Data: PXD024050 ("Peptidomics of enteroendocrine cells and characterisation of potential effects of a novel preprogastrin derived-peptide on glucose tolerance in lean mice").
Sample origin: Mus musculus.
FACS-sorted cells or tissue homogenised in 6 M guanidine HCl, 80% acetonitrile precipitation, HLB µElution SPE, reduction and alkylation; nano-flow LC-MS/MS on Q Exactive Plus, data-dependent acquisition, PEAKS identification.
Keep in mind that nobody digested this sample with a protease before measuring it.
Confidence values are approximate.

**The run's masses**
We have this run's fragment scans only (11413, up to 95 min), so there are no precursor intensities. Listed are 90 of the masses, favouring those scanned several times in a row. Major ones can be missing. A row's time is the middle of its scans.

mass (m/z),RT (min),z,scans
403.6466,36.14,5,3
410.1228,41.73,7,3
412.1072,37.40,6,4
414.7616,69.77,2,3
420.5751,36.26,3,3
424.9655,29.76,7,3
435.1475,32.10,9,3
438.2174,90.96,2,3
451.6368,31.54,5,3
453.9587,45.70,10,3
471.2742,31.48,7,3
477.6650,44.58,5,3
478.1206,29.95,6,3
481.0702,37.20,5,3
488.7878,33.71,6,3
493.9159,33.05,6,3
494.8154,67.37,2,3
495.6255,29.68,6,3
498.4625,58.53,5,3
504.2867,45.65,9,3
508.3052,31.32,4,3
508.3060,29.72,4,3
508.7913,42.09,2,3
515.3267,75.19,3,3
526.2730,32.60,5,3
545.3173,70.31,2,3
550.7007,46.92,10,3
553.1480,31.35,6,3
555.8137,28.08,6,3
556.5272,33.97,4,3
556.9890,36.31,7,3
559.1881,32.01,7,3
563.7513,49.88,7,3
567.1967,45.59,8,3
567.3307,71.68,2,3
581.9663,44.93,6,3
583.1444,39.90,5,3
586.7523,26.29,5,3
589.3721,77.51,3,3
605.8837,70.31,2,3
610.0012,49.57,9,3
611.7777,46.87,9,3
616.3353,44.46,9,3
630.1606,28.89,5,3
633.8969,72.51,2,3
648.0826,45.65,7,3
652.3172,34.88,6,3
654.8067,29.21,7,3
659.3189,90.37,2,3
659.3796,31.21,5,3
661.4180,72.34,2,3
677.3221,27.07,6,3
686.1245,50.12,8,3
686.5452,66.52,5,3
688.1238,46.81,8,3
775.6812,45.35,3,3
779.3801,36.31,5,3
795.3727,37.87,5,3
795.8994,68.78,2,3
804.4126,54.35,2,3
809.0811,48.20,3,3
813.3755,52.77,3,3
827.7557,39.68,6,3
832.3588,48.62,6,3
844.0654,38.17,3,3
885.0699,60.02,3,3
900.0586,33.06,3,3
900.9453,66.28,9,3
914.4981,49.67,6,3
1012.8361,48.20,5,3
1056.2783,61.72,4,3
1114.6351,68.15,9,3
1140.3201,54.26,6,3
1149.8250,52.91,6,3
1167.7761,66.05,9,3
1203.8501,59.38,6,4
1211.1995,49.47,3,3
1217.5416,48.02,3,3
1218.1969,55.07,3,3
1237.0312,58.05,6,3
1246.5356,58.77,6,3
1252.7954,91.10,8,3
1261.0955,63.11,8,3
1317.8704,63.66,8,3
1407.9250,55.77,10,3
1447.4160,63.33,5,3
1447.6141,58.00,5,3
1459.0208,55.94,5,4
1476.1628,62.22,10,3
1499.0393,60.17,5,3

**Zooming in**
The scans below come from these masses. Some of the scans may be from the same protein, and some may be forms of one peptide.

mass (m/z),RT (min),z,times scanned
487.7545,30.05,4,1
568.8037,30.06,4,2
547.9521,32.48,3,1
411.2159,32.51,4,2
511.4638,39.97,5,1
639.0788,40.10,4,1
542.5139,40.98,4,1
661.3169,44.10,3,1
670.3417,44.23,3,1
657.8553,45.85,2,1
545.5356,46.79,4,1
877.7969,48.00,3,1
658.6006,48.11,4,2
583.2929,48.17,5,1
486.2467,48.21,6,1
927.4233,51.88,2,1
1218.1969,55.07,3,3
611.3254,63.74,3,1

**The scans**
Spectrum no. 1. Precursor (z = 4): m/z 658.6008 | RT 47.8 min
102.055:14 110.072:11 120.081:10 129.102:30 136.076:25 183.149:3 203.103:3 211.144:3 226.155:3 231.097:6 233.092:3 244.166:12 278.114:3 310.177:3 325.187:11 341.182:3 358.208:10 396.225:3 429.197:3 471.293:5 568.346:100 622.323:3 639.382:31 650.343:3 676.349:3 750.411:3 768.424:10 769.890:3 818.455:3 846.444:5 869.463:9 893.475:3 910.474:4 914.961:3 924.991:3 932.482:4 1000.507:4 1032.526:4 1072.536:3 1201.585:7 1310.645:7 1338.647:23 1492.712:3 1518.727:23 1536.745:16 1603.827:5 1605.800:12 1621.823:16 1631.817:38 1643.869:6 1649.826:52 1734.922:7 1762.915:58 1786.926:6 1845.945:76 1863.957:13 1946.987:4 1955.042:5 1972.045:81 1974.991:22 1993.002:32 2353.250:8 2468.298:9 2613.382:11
Annotation:
244.17: y2 +PK
358.21: y3 +N
471.29: y4 +L
568.35: y5 +P
639.38: y6 +A
768.42: y7 +E
869.46: y8 +T
893.48: y16(2+)
2468.30: y22
278.11: b2 +YN
846.44: b7
1072.54: b9 +PE
1201.59: b10 +E
1338.65: b11 +H
1536.75: b13 +PT
1649.83: b14 +L
1762.92: b15 +L
1863.96: b16 +T
932.48: b16(2+)
1993.00: b17 +E
1032.53: b18(2+) +A
129.10: y1-H2O
226.16: y2-H2O
341.18: y3-NH3
750.41: y7-H2O
1518.73: b13-H2O
1631.82: b14-H2O
1845.95: b16-H2O
1974.99: b17-H2O
818.46: a7
1310.65: a11
1621.82: a14
1734.92: a15
183.15: internal-PL-CO
203.10: internal-TE-CO
211.14: internal-PL
231.10: internal-TE
325.19: internal-PLN
396.23: internal-APLN
102.06: immonium E
110.07: immonium H
136.08: immonium Y
What it could be:
- YNELRVAPEEHPTLLTEAPLNPK (high)

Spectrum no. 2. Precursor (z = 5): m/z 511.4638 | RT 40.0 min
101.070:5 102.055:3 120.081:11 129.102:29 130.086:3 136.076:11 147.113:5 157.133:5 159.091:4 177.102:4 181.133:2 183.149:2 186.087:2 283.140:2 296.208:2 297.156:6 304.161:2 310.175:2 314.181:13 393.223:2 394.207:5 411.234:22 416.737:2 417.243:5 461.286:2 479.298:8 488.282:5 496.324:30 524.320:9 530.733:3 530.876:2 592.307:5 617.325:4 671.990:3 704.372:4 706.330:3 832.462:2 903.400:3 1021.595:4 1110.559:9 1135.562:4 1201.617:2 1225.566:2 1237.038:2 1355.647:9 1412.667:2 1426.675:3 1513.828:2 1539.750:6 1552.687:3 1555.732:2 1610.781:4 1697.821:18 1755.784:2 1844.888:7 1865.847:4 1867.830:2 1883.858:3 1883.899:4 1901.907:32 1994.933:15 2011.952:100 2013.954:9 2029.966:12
Annotation:
147.11: y1 +K
461.29: y3 +WK
704.37: y5 +NE
832.46: y6 +K
416.74: y6(2+)
1110.56: y8 +YD
1225.57: y9 +D
706.33: y10(2+) +W
1539.75: y11 +K
1610.78: y12 +A
1697.82: y13 +S
1844.89: y14 +F
1901.91: y15 +G
2029.97: y16 +Q
314.18: b3 +KAN
411.23: b4 +P
524.32: b5 +I
129.10: y1-H2O
130.09: y1-NH3
1883.90: y15-H2O
2011.95: y16-H2O
297.16: b3-NH3
393.22: b4-H2O
394.21: b4-NH3
496.32: a5
186.09: internal-AN
283.14: internal-ANP
101.07: immonium Q
102.06: immonium E
120.08: immonium F
136.08: immonium Y
159.09: immonium W
What it could be:
- KANPIQGFSAKWDYDKNEWKK (high)

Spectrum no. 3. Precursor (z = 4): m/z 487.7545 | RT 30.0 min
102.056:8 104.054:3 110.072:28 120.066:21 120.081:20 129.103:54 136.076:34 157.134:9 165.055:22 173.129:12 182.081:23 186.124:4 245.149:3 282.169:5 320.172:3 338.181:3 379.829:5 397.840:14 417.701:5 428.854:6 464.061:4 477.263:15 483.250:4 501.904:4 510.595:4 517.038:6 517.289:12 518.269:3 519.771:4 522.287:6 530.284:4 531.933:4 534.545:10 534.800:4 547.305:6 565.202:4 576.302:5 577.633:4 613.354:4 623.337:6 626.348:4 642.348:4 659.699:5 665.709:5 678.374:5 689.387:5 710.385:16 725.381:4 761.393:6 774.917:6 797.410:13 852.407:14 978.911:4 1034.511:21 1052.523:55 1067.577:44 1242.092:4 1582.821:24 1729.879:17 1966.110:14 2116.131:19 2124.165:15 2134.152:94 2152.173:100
Annotation:
120.07: y1 +T
710.39: y6
797.41: y7 +S
338.18: b3 +SIH
483.25: b11(2+)
1052.52: b12 +S
576.30: b13(2+) +V
1582.82: b17
1729.88: b18 +F
102.06: y1-H2O
320.17: b3-H2O
1034.51: b12-H2O
173.13: a2
110.07: immonium H
120.08: immonium F
What it could be:
- SIHGGSGGRGVSVSSTRFVT (fairly high)

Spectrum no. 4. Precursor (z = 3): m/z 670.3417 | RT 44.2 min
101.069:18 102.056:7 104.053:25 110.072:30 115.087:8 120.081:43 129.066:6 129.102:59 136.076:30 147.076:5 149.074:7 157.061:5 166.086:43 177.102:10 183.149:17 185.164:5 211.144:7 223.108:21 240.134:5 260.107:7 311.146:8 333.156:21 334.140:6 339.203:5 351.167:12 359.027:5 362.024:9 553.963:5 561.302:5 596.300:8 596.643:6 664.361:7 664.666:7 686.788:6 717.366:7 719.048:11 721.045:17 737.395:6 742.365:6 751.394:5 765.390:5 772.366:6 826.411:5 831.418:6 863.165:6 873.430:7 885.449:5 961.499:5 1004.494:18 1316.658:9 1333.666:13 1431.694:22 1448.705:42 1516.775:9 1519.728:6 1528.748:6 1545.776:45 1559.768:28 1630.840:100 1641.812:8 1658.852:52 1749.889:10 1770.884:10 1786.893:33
Annotation:
166.09: y1 +F
223.11: y2 +G
351.17: y3 +Q
561.30: y5 +PI
1749.89: y15
260.11: b2 +MQ
1004.49: b8
1448.71: b12
1545.78: b13 +P
1658.85: b14 +I
1786.89: b15 +Q
334.14: y3-NH3
1630.84: y14-H2O
1316.66: b11-H2O
1431.69: b12-NH3
1528.75: b13-NH3
1641.81: b14-NH3
885.45: b15-NH3(2+)
333.16: a3
664.67: p-NH3(3+)
183.15: internal-PI-CO
211.14: internal-PI
339.20: internal-PIQ
104.05: immonium M
120.08: immonium F
What it could be:
- MQTKRMLDMKANPIQGF (fairly high)

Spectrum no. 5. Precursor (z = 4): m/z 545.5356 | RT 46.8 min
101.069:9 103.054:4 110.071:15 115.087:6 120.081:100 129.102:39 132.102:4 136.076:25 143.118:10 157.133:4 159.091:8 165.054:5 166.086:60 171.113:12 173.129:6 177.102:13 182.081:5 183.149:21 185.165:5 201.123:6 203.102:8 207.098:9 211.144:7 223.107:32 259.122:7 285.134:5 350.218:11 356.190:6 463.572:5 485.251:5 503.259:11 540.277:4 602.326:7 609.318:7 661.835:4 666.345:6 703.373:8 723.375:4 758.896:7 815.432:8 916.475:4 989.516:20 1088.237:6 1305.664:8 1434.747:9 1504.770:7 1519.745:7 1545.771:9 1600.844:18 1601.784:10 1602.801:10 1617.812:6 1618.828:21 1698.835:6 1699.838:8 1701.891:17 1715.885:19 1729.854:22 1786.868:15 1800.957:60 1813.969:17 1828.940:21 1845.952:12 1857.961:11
Compared with scan 4, this peptide measures about 170.11 Da heavier. The peaks in common include that scan's y1 and y2. Shifted by that mass: scan 4's b12 to 1618.83 (b14 here), b13 to 1715.89 (b15 here), b14 to 1828.94 (b16 here).
Annotation:
166.09: y1 +F
223.11: y2 +G
503.26: y9(2+)
171.11: b2 +VA
1305.66: b11
1504.77: b13 +KA
1618.83: b14 +N
540.28: b14(3+)
1715.89: b15 +P
1828.94: b16 +I
1600.84: b14-H2O
1601.78: b14-NH3
1698.84: b15-NH3
143.12: a2
1800.96: a16
120.08: immonium F
1602.80: b14-NH3 13C
1699.84: b15-NH3 13C
What it could be:
- VAMQTKRMLDMKANPIQGF (high)

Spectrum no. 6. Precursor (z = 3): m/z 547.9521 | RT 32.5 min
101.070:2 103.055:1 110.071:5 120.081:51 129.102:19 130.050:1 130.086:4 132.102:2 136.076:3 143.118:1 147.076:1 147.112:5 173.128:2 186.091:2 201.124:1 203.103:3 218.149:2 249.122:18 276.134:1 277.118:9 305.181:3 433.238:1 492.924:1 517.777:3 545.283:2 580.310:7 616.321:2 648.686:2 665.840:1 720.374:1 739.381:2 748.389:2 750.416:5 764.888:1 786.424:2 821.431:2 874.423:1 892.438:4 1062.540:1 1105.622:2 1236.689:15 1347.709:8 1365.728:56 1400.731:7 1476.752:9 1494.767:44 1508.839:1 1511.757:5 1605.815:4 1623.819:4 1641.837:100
Annotation:
147.11: y1 +K
218.15: y2 +A
305.18: y3 +S
433.24: y4 +Q
580.31: y5 +F
750.42: y7 +GI
1236.69: y11
1365.73: y12 +E
1494.77: y13 +E
277.12: b2 +FE
892.44: b7
1062.54: b9 +GI
129.10: y1-H2O
130.09: y1-NH3
201.12: y2-NH3
1347.71: y12-H2O
1476.75: y13-H2O
739.38: y13-NH3(2+)
874.42: b7-H2O
249.12: a2
1641.84: p
276.13: internal-FQ
545.28: internal-EMRK
101.07: immonium Q
120.08: immonium F
What it could be:
- FEEMRKAGIFQSAK (high)

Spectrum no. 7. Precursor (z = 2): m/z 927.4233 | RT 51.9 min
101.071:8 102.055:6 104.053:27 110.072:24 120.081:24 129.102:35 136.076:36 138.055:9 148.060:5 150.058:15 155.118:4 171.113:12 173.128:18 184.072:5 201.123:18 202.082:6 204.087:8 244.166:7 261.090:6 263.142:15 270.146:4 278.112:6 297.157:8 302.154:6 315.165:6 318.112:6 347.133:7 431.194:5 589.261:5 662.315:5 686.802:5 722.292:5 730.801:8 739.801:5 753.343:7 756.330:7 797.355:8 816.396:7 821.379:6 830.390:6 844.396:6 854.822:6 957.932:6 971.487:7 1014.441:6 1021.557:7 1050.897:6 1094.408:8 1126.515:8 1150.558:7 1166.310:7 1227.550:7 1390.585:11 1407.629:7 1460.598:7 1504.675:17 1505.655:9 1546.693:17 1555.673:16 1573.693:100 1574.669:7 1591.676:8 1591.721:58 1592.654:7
Annotation:
150.06: y1 +M
263.14: y2 +I
171.11: b2 +IG
302.15: b3 +M
431.19: b4 +E
589.26: b6 +SA
1126.52: b11
1227.55: b12 +T
1504.68: b14 +YN
1591.72: b15 +S
686.80: b13-H2O(2+)
1573.69: b15-H2O
1574.67: b15-NH3
844.40: b16-NH3(2+)
173.13: internal-SI-CO
184.07: internal-NS-H2O
201.12: internal-SI
202.08: internal-NS
261.09: internal-ME
278.11: internal-YN
297.16: internal-NSI-H2O
315.17: internal-NSI
318.11: internal-GME
102.06: immonium E
104.05: immonium M
110.07: immonium H
136.08: immonium Y
What it could be:
- IGMESAGIHETTYNSIM (high)

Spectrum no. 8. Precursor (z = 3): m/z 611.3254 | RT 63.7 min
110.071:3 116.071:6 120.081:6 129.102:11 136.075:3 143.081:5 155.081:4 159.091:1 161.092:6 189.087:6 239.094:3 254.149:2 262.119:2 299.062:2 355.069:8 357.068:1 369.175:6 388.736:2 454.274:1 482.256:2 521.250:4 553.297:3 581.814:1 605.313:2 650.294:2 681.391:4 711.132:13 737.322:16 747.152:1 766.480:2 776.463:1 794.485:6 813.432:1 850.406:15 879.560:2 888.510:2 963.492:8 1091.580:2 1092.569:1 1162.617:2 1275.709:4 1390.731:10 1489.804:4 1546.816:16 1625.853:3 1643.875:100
Annotation:
521.25: y4
650.29: y5 +E
737.32: y6 +S
850.41: y7 +L
963.49: y8 +I
482.26: y8(2+)
1091.58: y9 +K
1162.62: y10 +A
581.81: y10(2+)
1275.71: y11 +L
1390.73: y12 +D
1489.80: y13 +V
1546.82: y14 +G
1643.88: y15 +P
189.09: b2 +ST
1625.85: y15-H2O
813.43: y15-H2O(2+)
161.09: a2
605.31: p-H2O(3+)
155.08: internal-PG
254.15: internal-PGV
369.18: internal-PGVD
553.30: internal-PGVDLA
What it could be:
- STPGVDLAKILSEMRSQ (high)

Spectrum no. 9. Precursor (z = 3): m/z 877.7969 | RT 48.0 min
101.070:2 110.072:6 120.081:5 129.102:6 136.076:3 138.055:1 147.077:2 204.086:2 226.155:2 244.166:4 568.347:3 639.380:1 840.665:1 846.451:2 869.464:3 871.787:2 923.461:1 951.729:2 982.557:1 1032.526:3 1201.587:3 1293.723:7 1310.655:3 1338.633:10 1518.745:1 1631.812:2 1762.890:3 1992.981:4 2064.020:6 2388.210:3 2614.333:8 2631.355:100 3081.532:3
Same neutral mass as scan 1, in a different charge state and at about the same time. Recurring here: that scan's b11, b15, b17, b18(2+), y2, y5, y6 and y8.
Annotation:
244.17: y2 +PK
568.35: y5 +PLN
639.38: y6 +A
869.46: y8 +TE
982.56: y9 +L
1293.72: y12 +PTL
846.45: b7
1201.59: b10 +PEE
1338.63: b11 +H
1762.89: b15
1992.98: b17 +TE
2064.02: b18 +A
1032.53: b18(2+)
2388.21: b21 +PLN
129.10: y1-H2O
226.16: y2-H2O
1518.75: b13-H2O
1631.81: b14-H2O
923.46: b16-H2O(2+)
871.79: p-H2O(3+)
2631.36: p
110.07: immonium H
136.08: immonium Y
What it could be:
- YNELRVAPEEHPTLLTEAPLNPK (fairly high)

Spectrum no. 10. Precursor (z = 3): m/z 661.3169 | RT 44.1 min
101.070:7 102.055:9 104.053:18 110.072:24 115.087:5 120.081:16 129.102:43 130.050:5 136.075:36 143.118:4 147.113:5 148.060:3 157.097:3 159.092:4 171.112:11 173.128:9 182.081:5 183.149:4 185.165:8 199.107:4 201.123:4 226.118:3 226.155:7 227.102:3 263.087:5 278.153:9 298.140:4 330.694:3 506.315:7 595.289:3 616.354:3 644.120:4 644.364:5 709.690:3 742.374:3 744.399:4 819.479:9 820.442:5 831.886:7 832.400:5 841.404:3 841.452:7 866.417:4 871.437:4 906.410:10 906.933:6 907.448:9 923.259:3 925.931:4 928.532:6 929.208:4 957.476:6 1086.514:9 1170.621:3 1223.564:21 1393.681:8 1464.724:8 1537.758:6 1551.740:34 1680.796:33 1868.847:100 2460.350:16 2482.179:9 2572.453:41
Annotation:
147.11: y1 +K
278.15: y2 +M
957.48: y8
1086.51: y9 +E
1223.56: y10 +H
1393.68: y12 +GI
1464.72: y13 +A
1551.74: y14 +S
1680.80: y15 +E
906.41: y16(2+) +M
1868.85: y17 +G
171.11: b2 +IG
129.10: y1-H2O
831.89: y15-H2O(2+)
832.40: y15-NH3(2+)
925.93: y17-H2O(2+)
143.12: a2
173.13: internal-SI-CO
201.12: internal-SI
102.06: immonium E
104.05: immonium M
110.07: immonium H
136.08: immonium Y
What it could be:
- IGMESAGIHETTYNSIMK (high)

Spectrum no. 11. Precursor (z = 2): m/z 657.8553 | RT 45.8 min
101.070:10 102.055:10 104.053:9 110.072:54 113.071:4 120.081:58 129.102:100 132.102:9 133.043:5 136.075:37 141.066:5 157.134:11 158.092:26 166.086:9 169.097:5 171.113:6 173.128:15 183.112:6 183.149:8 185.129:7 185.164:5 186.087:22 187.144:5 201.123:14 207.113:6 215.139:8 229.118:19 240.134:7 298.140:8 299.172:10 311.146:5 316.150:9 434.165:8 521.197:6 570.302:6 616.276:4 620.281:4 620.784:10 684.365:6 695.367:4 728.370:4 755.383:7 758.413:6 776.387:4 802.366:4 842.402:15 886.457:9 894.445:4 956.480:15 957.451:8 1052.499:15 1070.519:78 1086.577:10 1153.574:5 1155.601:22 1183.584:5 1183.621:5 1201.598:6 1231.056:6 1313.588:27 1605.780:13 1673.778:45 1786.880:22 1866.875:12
Annotation:
132.10: y1 +L
758.41: y7
886.46: y8 +Q
1086.58: y10 +SI
1201.60: y11 +D
229.12: b2 +ID
316.15: b3 +S
956.48: b9
1070.52: b10 +N
1183.62: b11 +I
298.14: b3-H2O
1052.50: b10-H2O
201.12: a2
1155.60: a11
101.07: immonium Q
What it could be:
- IDSIQRAGDNIL (high)

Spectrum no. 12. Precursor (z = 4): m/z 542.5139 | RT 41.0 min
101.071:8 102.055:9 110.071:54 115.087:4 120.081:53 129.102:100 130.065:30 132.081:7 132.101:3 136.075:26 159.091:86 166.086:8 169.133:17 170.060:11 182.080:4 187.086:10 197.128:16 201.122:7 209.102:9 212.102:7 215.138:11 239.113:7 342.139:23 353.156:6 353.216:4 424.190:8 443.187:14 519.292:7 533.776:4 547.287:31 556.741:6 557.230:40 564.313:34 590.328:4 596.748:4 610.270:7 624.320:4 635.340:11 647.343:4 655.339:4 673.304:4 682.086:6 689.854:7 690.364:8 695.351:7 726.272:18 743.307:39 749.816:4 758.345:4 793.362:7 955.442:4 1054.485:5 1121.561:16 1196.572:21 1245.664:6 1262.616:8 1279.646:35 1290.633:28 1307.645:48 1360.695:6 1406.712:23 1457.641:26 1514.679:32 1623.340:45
Annotation:
342.14: y3 +HAD
443.19: y4 +T
557.23: y5 +N
743.31: y6 +W
1457.64: y12
1514.68: y13 +G
793.36: y14(2+) +A
353.22: b3-H2O
564.31: b5-H2O
1121.56: b11-H2O
1307.65: b12-H2O
1406.71: b13-H2O
102.06: a1
215.14: a2
209.10: internal-HA
212.10: internal-PN
239.11: internal-TH
353.16: internal-NTH
424.19: internal-NTHA
110.07: immonium H
159.09: immonium W
What it could be:
- ELKPNAGSDRAWVWNTHAD (fairly high)

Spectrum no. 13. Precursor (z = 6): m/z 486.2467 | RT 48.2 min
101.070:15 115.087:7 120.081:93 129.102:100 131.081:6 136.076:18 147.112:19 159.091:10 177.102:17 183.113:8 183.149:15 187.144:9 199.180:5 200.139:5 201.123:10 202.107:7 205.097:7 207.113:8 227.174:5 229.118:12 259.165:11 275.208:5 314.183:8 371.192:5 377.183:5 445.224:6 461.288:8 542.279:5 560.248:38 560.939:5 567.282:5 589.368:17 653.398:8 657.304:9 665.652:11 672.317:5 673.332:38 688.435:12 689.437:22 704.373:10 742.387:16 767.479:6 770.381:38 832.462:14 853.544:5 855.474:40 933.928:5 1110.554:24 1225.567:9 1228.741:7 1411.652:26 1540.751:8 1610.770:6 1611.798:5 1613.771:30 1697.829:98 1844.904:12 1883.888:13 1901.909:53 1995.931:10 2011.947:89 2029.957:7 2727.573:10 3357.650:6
Compared with scan 2, this peptide measures about 359.15 Da heavier. The peaks in common include that scan's y6, y8, y9, y12, y13, y14, y15 and y16. Shifted by that mass: scan 2's b3 to 673.33 (b6 here), b4 to 770.38 (b7 here).
Annotation:
147.11: y1 +K
275.21: y2 +K
461.29: y3 +W
704.37: y5 +NE
832.46: y6 +K
1110.55: y8 +YD
1225.57: y9 +D
1411.65: y10 +W
1610.77: y12 +AK
1697.83: y13 +S
1844.90: y14 +F
1901.91: y15 +G
2029.96: y16 +Q
229.12: b2 +LD
673.33: b6
770.38: b7 +P
129.10: y1-H2O
1883.89: y15-H2O
2011.95: y16-H2O
377.18: b7-NH3(2+)
742.39: b14-H2O(2+)
201.12: a2
177.10: internal-GF-CO
200.14: internal-KA
205.10: internal-GF
314.18: internal-KAN
445.22: internal-MKAN
101.07: immonium Q
120.08: immonium F
136.08: immonium Y
159.09: immonium W
What it could be:
- LDMKANPIQGFSAKWDYDKNEWKK (high)

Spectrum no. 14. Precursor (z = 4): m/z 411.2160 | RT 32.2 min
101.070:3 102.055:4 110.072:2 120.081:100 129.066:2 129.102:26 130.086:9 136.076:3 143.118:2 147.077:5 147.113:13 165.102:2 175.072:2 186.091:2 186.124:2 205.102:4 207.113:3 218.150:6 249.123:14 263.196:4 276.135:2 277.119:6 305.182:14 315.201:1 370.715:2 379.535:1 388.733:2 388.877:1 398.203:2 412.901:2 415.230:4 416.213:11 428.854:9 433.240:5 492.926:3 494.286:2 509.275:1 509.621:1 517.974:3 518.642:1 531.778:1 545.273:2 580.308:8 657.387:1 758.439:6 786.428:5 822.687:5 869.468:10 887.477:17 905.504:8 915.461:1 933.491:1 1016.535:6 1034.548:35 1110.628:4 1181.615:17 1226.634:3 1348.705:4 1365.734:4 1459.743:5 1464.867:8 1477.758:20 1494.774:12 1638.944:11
Same neutral mass as scan 6, at another charge and at about the same time. Recurring here: scan 6's b2, y1, y2, y3, y4, y5, y12 and y13.
Annotation:
147.11: y1 +K
218.15: y2 +A
305.18: y3 +S
433.24: y4 +Q
580.31: y5 +F
412.90: y11(3+)
1365.73: y12 +E
1494.77: y13 +E
277.12: b2 +FE
531.78: b9(2+)
129.10: y1-H2O
130.09: y1-NH3
415.23: y4-H2O
416.21: y4-NH3
1348.71: y12-NH3
1477.76: y13-NH3
249.12: a2
129.07: internal-AG
276.14: internal-FQ
101.07: immonium Q
102.06: immonium E
120.08: immonium F
What it could be:
- FEEMRKAGIFQSAK (high)

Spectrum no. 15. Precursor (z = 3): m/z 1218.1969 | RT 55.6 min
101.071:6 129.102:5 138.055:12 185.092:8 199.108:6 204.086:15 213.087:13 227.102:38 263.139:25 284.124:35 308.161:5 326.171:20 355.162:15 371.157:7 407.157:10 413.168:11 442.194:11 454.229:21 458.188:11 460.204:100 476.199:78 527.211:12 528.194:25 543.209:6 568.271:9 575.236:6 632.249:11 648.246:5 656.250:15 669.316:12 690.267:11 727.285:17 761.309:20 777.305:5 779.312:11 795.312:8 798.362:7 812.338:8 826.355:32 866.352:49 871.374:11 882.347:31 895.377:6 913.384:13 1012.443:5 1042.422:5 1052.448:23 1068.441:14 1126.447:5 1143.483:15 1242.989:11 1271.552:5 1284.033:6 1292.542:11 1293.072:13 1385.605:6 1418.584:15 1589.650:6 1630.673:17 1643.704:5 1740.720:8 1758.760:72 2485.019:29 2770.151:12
Annotation: nothing assigned
What it could be: none found

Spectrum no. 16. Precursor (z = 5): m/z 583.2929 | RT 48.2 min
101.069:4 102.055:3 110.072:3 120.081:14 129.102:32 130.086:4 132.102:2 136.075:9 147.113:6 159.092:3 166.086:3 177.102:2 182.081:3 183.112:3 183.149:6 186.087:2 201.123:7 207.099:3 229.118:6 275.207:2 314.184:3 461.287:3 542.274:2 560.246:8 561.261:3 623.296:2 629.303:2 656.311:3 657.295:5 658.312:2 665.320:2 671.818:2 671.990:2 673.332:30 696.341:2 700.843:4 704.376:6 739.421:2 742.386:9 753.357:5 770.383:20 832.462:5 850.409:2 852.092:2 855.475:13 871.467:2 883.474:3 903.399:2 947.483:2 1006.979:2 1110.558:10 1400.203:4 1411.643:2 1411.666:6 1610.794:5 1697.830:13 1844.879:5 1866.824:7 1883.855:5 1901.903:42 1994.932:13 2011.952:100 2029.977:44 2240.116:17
The same neutral mass as scan 13, in a different charge state and at about the same time. Shared peaks include scan 13's y6, y8, y10, y12, y13, y14, y15 and y16.
Annotation:
147.11: y1 +K
275.21: y2 +K
461.29: y3 +W
704.38: y5 +NE
832.46: y6 +K
947.48: y7 +D
1110.56: y8 +Y
1411.67: y10 +WD
1610.79: y12 +AK
1697.83: y13 +S
1844.88: y14 +F
1901.90: y15 +G
2029.98: y16 +Q
2240.12: y18 +PI
229.12: b2 +LD
673.33: b6
770.38: b7 +P
883.47: b8 +I
129.10: y1-H2O
130.09: y1-NH3
2011.95: y16-H2O
1006.98: y16-NH3(2+)
656.31: b6-NH3
753.36: b7-NH3
742.39: b14-H2O(2+)
201.12: a2
855.48: a8
186.09: internal-AN
314.18: internal-KAN
101.07: immonium Q
102.06: immonium E
120.08: immonium F
136.08: immonium Y
159.09: immonium W
What it could be:
- LDMKANPIQGFSAKWDYDKNEWKK (high)

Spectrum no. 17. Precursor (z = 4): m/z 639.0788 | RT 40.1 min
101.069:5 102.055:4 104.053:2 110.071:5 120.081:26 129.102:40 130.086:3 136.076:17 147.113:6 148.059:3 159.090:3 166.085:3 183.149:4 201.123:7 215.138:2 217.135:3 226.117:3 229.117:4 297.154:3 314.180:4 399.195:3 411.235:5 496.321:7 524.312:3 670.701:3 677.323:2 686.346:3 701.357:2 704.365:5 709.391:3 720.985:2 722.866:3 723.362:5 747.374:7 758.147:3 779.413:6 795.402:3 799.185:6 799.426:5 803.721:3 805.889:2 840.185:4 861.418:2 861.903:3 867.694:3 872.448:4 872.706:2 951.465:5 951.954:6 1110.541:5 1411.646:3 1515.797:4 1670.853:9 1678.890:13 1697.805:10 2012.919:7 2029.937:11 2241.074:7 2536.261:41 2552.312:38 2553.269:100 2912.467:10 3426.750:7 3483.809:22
Same neutral mass as scan 2, in a different charge state and at about the same time. The peaks in common include that scan's b3, b4, b5, y1, y5, y8, y13 and y16.
Annotation:
147.11: y1 +K
704.37: y5
1110.54: y8 +YDK
1411.65: y10 +WD
805.89: y12(2+) +AK
1697.81: y13 +S
951.47: y15(2+) +GF
2029.94: y16 +Q
677.32: y16(3+)
747.37: y18(3+) +PI
314.18: b3 +KAN
411.24: b4 +P
524.31: b5 +I
709.39: b7 +QG
861.42: b15(2+)
129.10: y1-H2O
130.09: y1-NH3
686.35: y5-H2O
2012.92: y16-NH3
297.15: b3-NH3
795.40: b14-NH3(2+)
496.32: a5
2553.27: p
101.07: immonium Q
102.06: immonium E
120.08: immonium F
136.08: immonium Y
159.09: immonium W
What it could be:
- KANPIQGFSAKWDYDKNEWKK (high)

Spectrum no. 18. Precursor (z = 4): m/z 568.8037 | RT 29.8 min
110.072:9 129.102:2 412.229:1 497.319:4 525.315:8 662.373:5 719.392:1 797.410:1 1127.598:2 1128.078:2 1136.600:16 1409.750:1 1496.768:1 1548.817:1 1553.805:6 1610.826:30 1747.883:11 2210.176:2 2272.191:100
Annotation:
797.41: y7
1409.75: y14
1496.77: y15 +S
1553.81: y16 +G
1610.83: y17 +G
1747.88: y18 +H
412.23: b4
525.32: b5 +I
662.37: b6 +H
719.39: b7 +G
497.32: a5
1136.60: p(2+)
2272.19: p
110.07: immonium H
What it could be:
- RAPSIHGGSGGRGVSVSSTRFVT (fairly high)

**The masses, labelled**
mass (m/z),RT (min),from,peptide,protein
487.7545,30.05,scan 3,SIHGGSGGRGVSVSSTRFVT,Krt19 (or a close relative)
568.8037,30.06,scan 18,RAPSIHGGSGGRGVSVSSTRFVT,Krt19 (or a close relative)
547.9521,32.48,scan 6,FEEMRKAGIFQSAK,Cox6c
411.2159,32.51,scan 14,FEEMRKAGIFQSAK,Cox6c
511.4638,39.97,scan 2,KANPIQGFSAKWDYDKNEWKK,Cox4i1
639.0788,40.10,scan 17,KANPIQGFSAKWDYDKNEWKK,Cox4i1
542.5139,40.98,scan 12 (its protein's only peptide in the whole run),ELKPNAGSDRAWVWNTHAD,Ranbp1 (rests on one peptide)
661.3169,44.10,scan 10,IGMESAGIHETTYNSIMK,Actc1 (or a close relative)
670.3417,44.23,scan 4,MQTKRMLDMKANPIQGF,Cox4i1
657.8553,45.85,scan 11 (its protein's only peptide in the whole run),IDSIQRAGDNIL,Ermp1 (rests on one peptide)
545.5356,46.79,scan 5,VAMQTKRMLDMKANPIQGF,Cox4i1
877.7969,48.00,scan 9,YNELRVAPEEHPTLLTEAPLNPK,Actc1 (or a close relative)
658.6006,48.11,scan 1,YNELRVAPEEHPTLLTEAPLNPK,Actc1 (or a close relative)
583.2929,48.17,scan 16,LDMKANPIQGFSAKWDYDKNEWKK,Cox4i1
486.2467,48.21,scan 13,LDMKANPIQGFSAKWDYDKNEWKK,Cox4i1
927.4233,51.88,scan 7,IGMESAGIHETTYNSIM,Actc1 (or a close relative)
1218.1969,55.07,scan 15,unlabelled,-
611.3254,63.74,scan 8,STPGVDLAKILSEMRSQ,Krt19 (or a close relative)

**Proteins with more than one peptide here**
- Scans 1, 7, 9 and 10: 3 peptides of Actin, alpha cardiac muscle 1 (Actc1, P68033). These scans cover residues 93-115 and 269-286 of its 377 residues. Each could also come from a close relative.
- Scans 2, 4, 5, 13, 16 and 17: 4 peptides of Cytochrome c oxidase subunit 4 isoform 1, mitochondrial (Cox4i1, P19783). These scans cover residues 138-169 of its 169 residues.
- Scans 3, 8 and 18: 3 peptides of Keratin, type I cytoskeletal 19 (Krt19, P19001). These scans cover residues 32-54 and 242-258 of its 403 residues.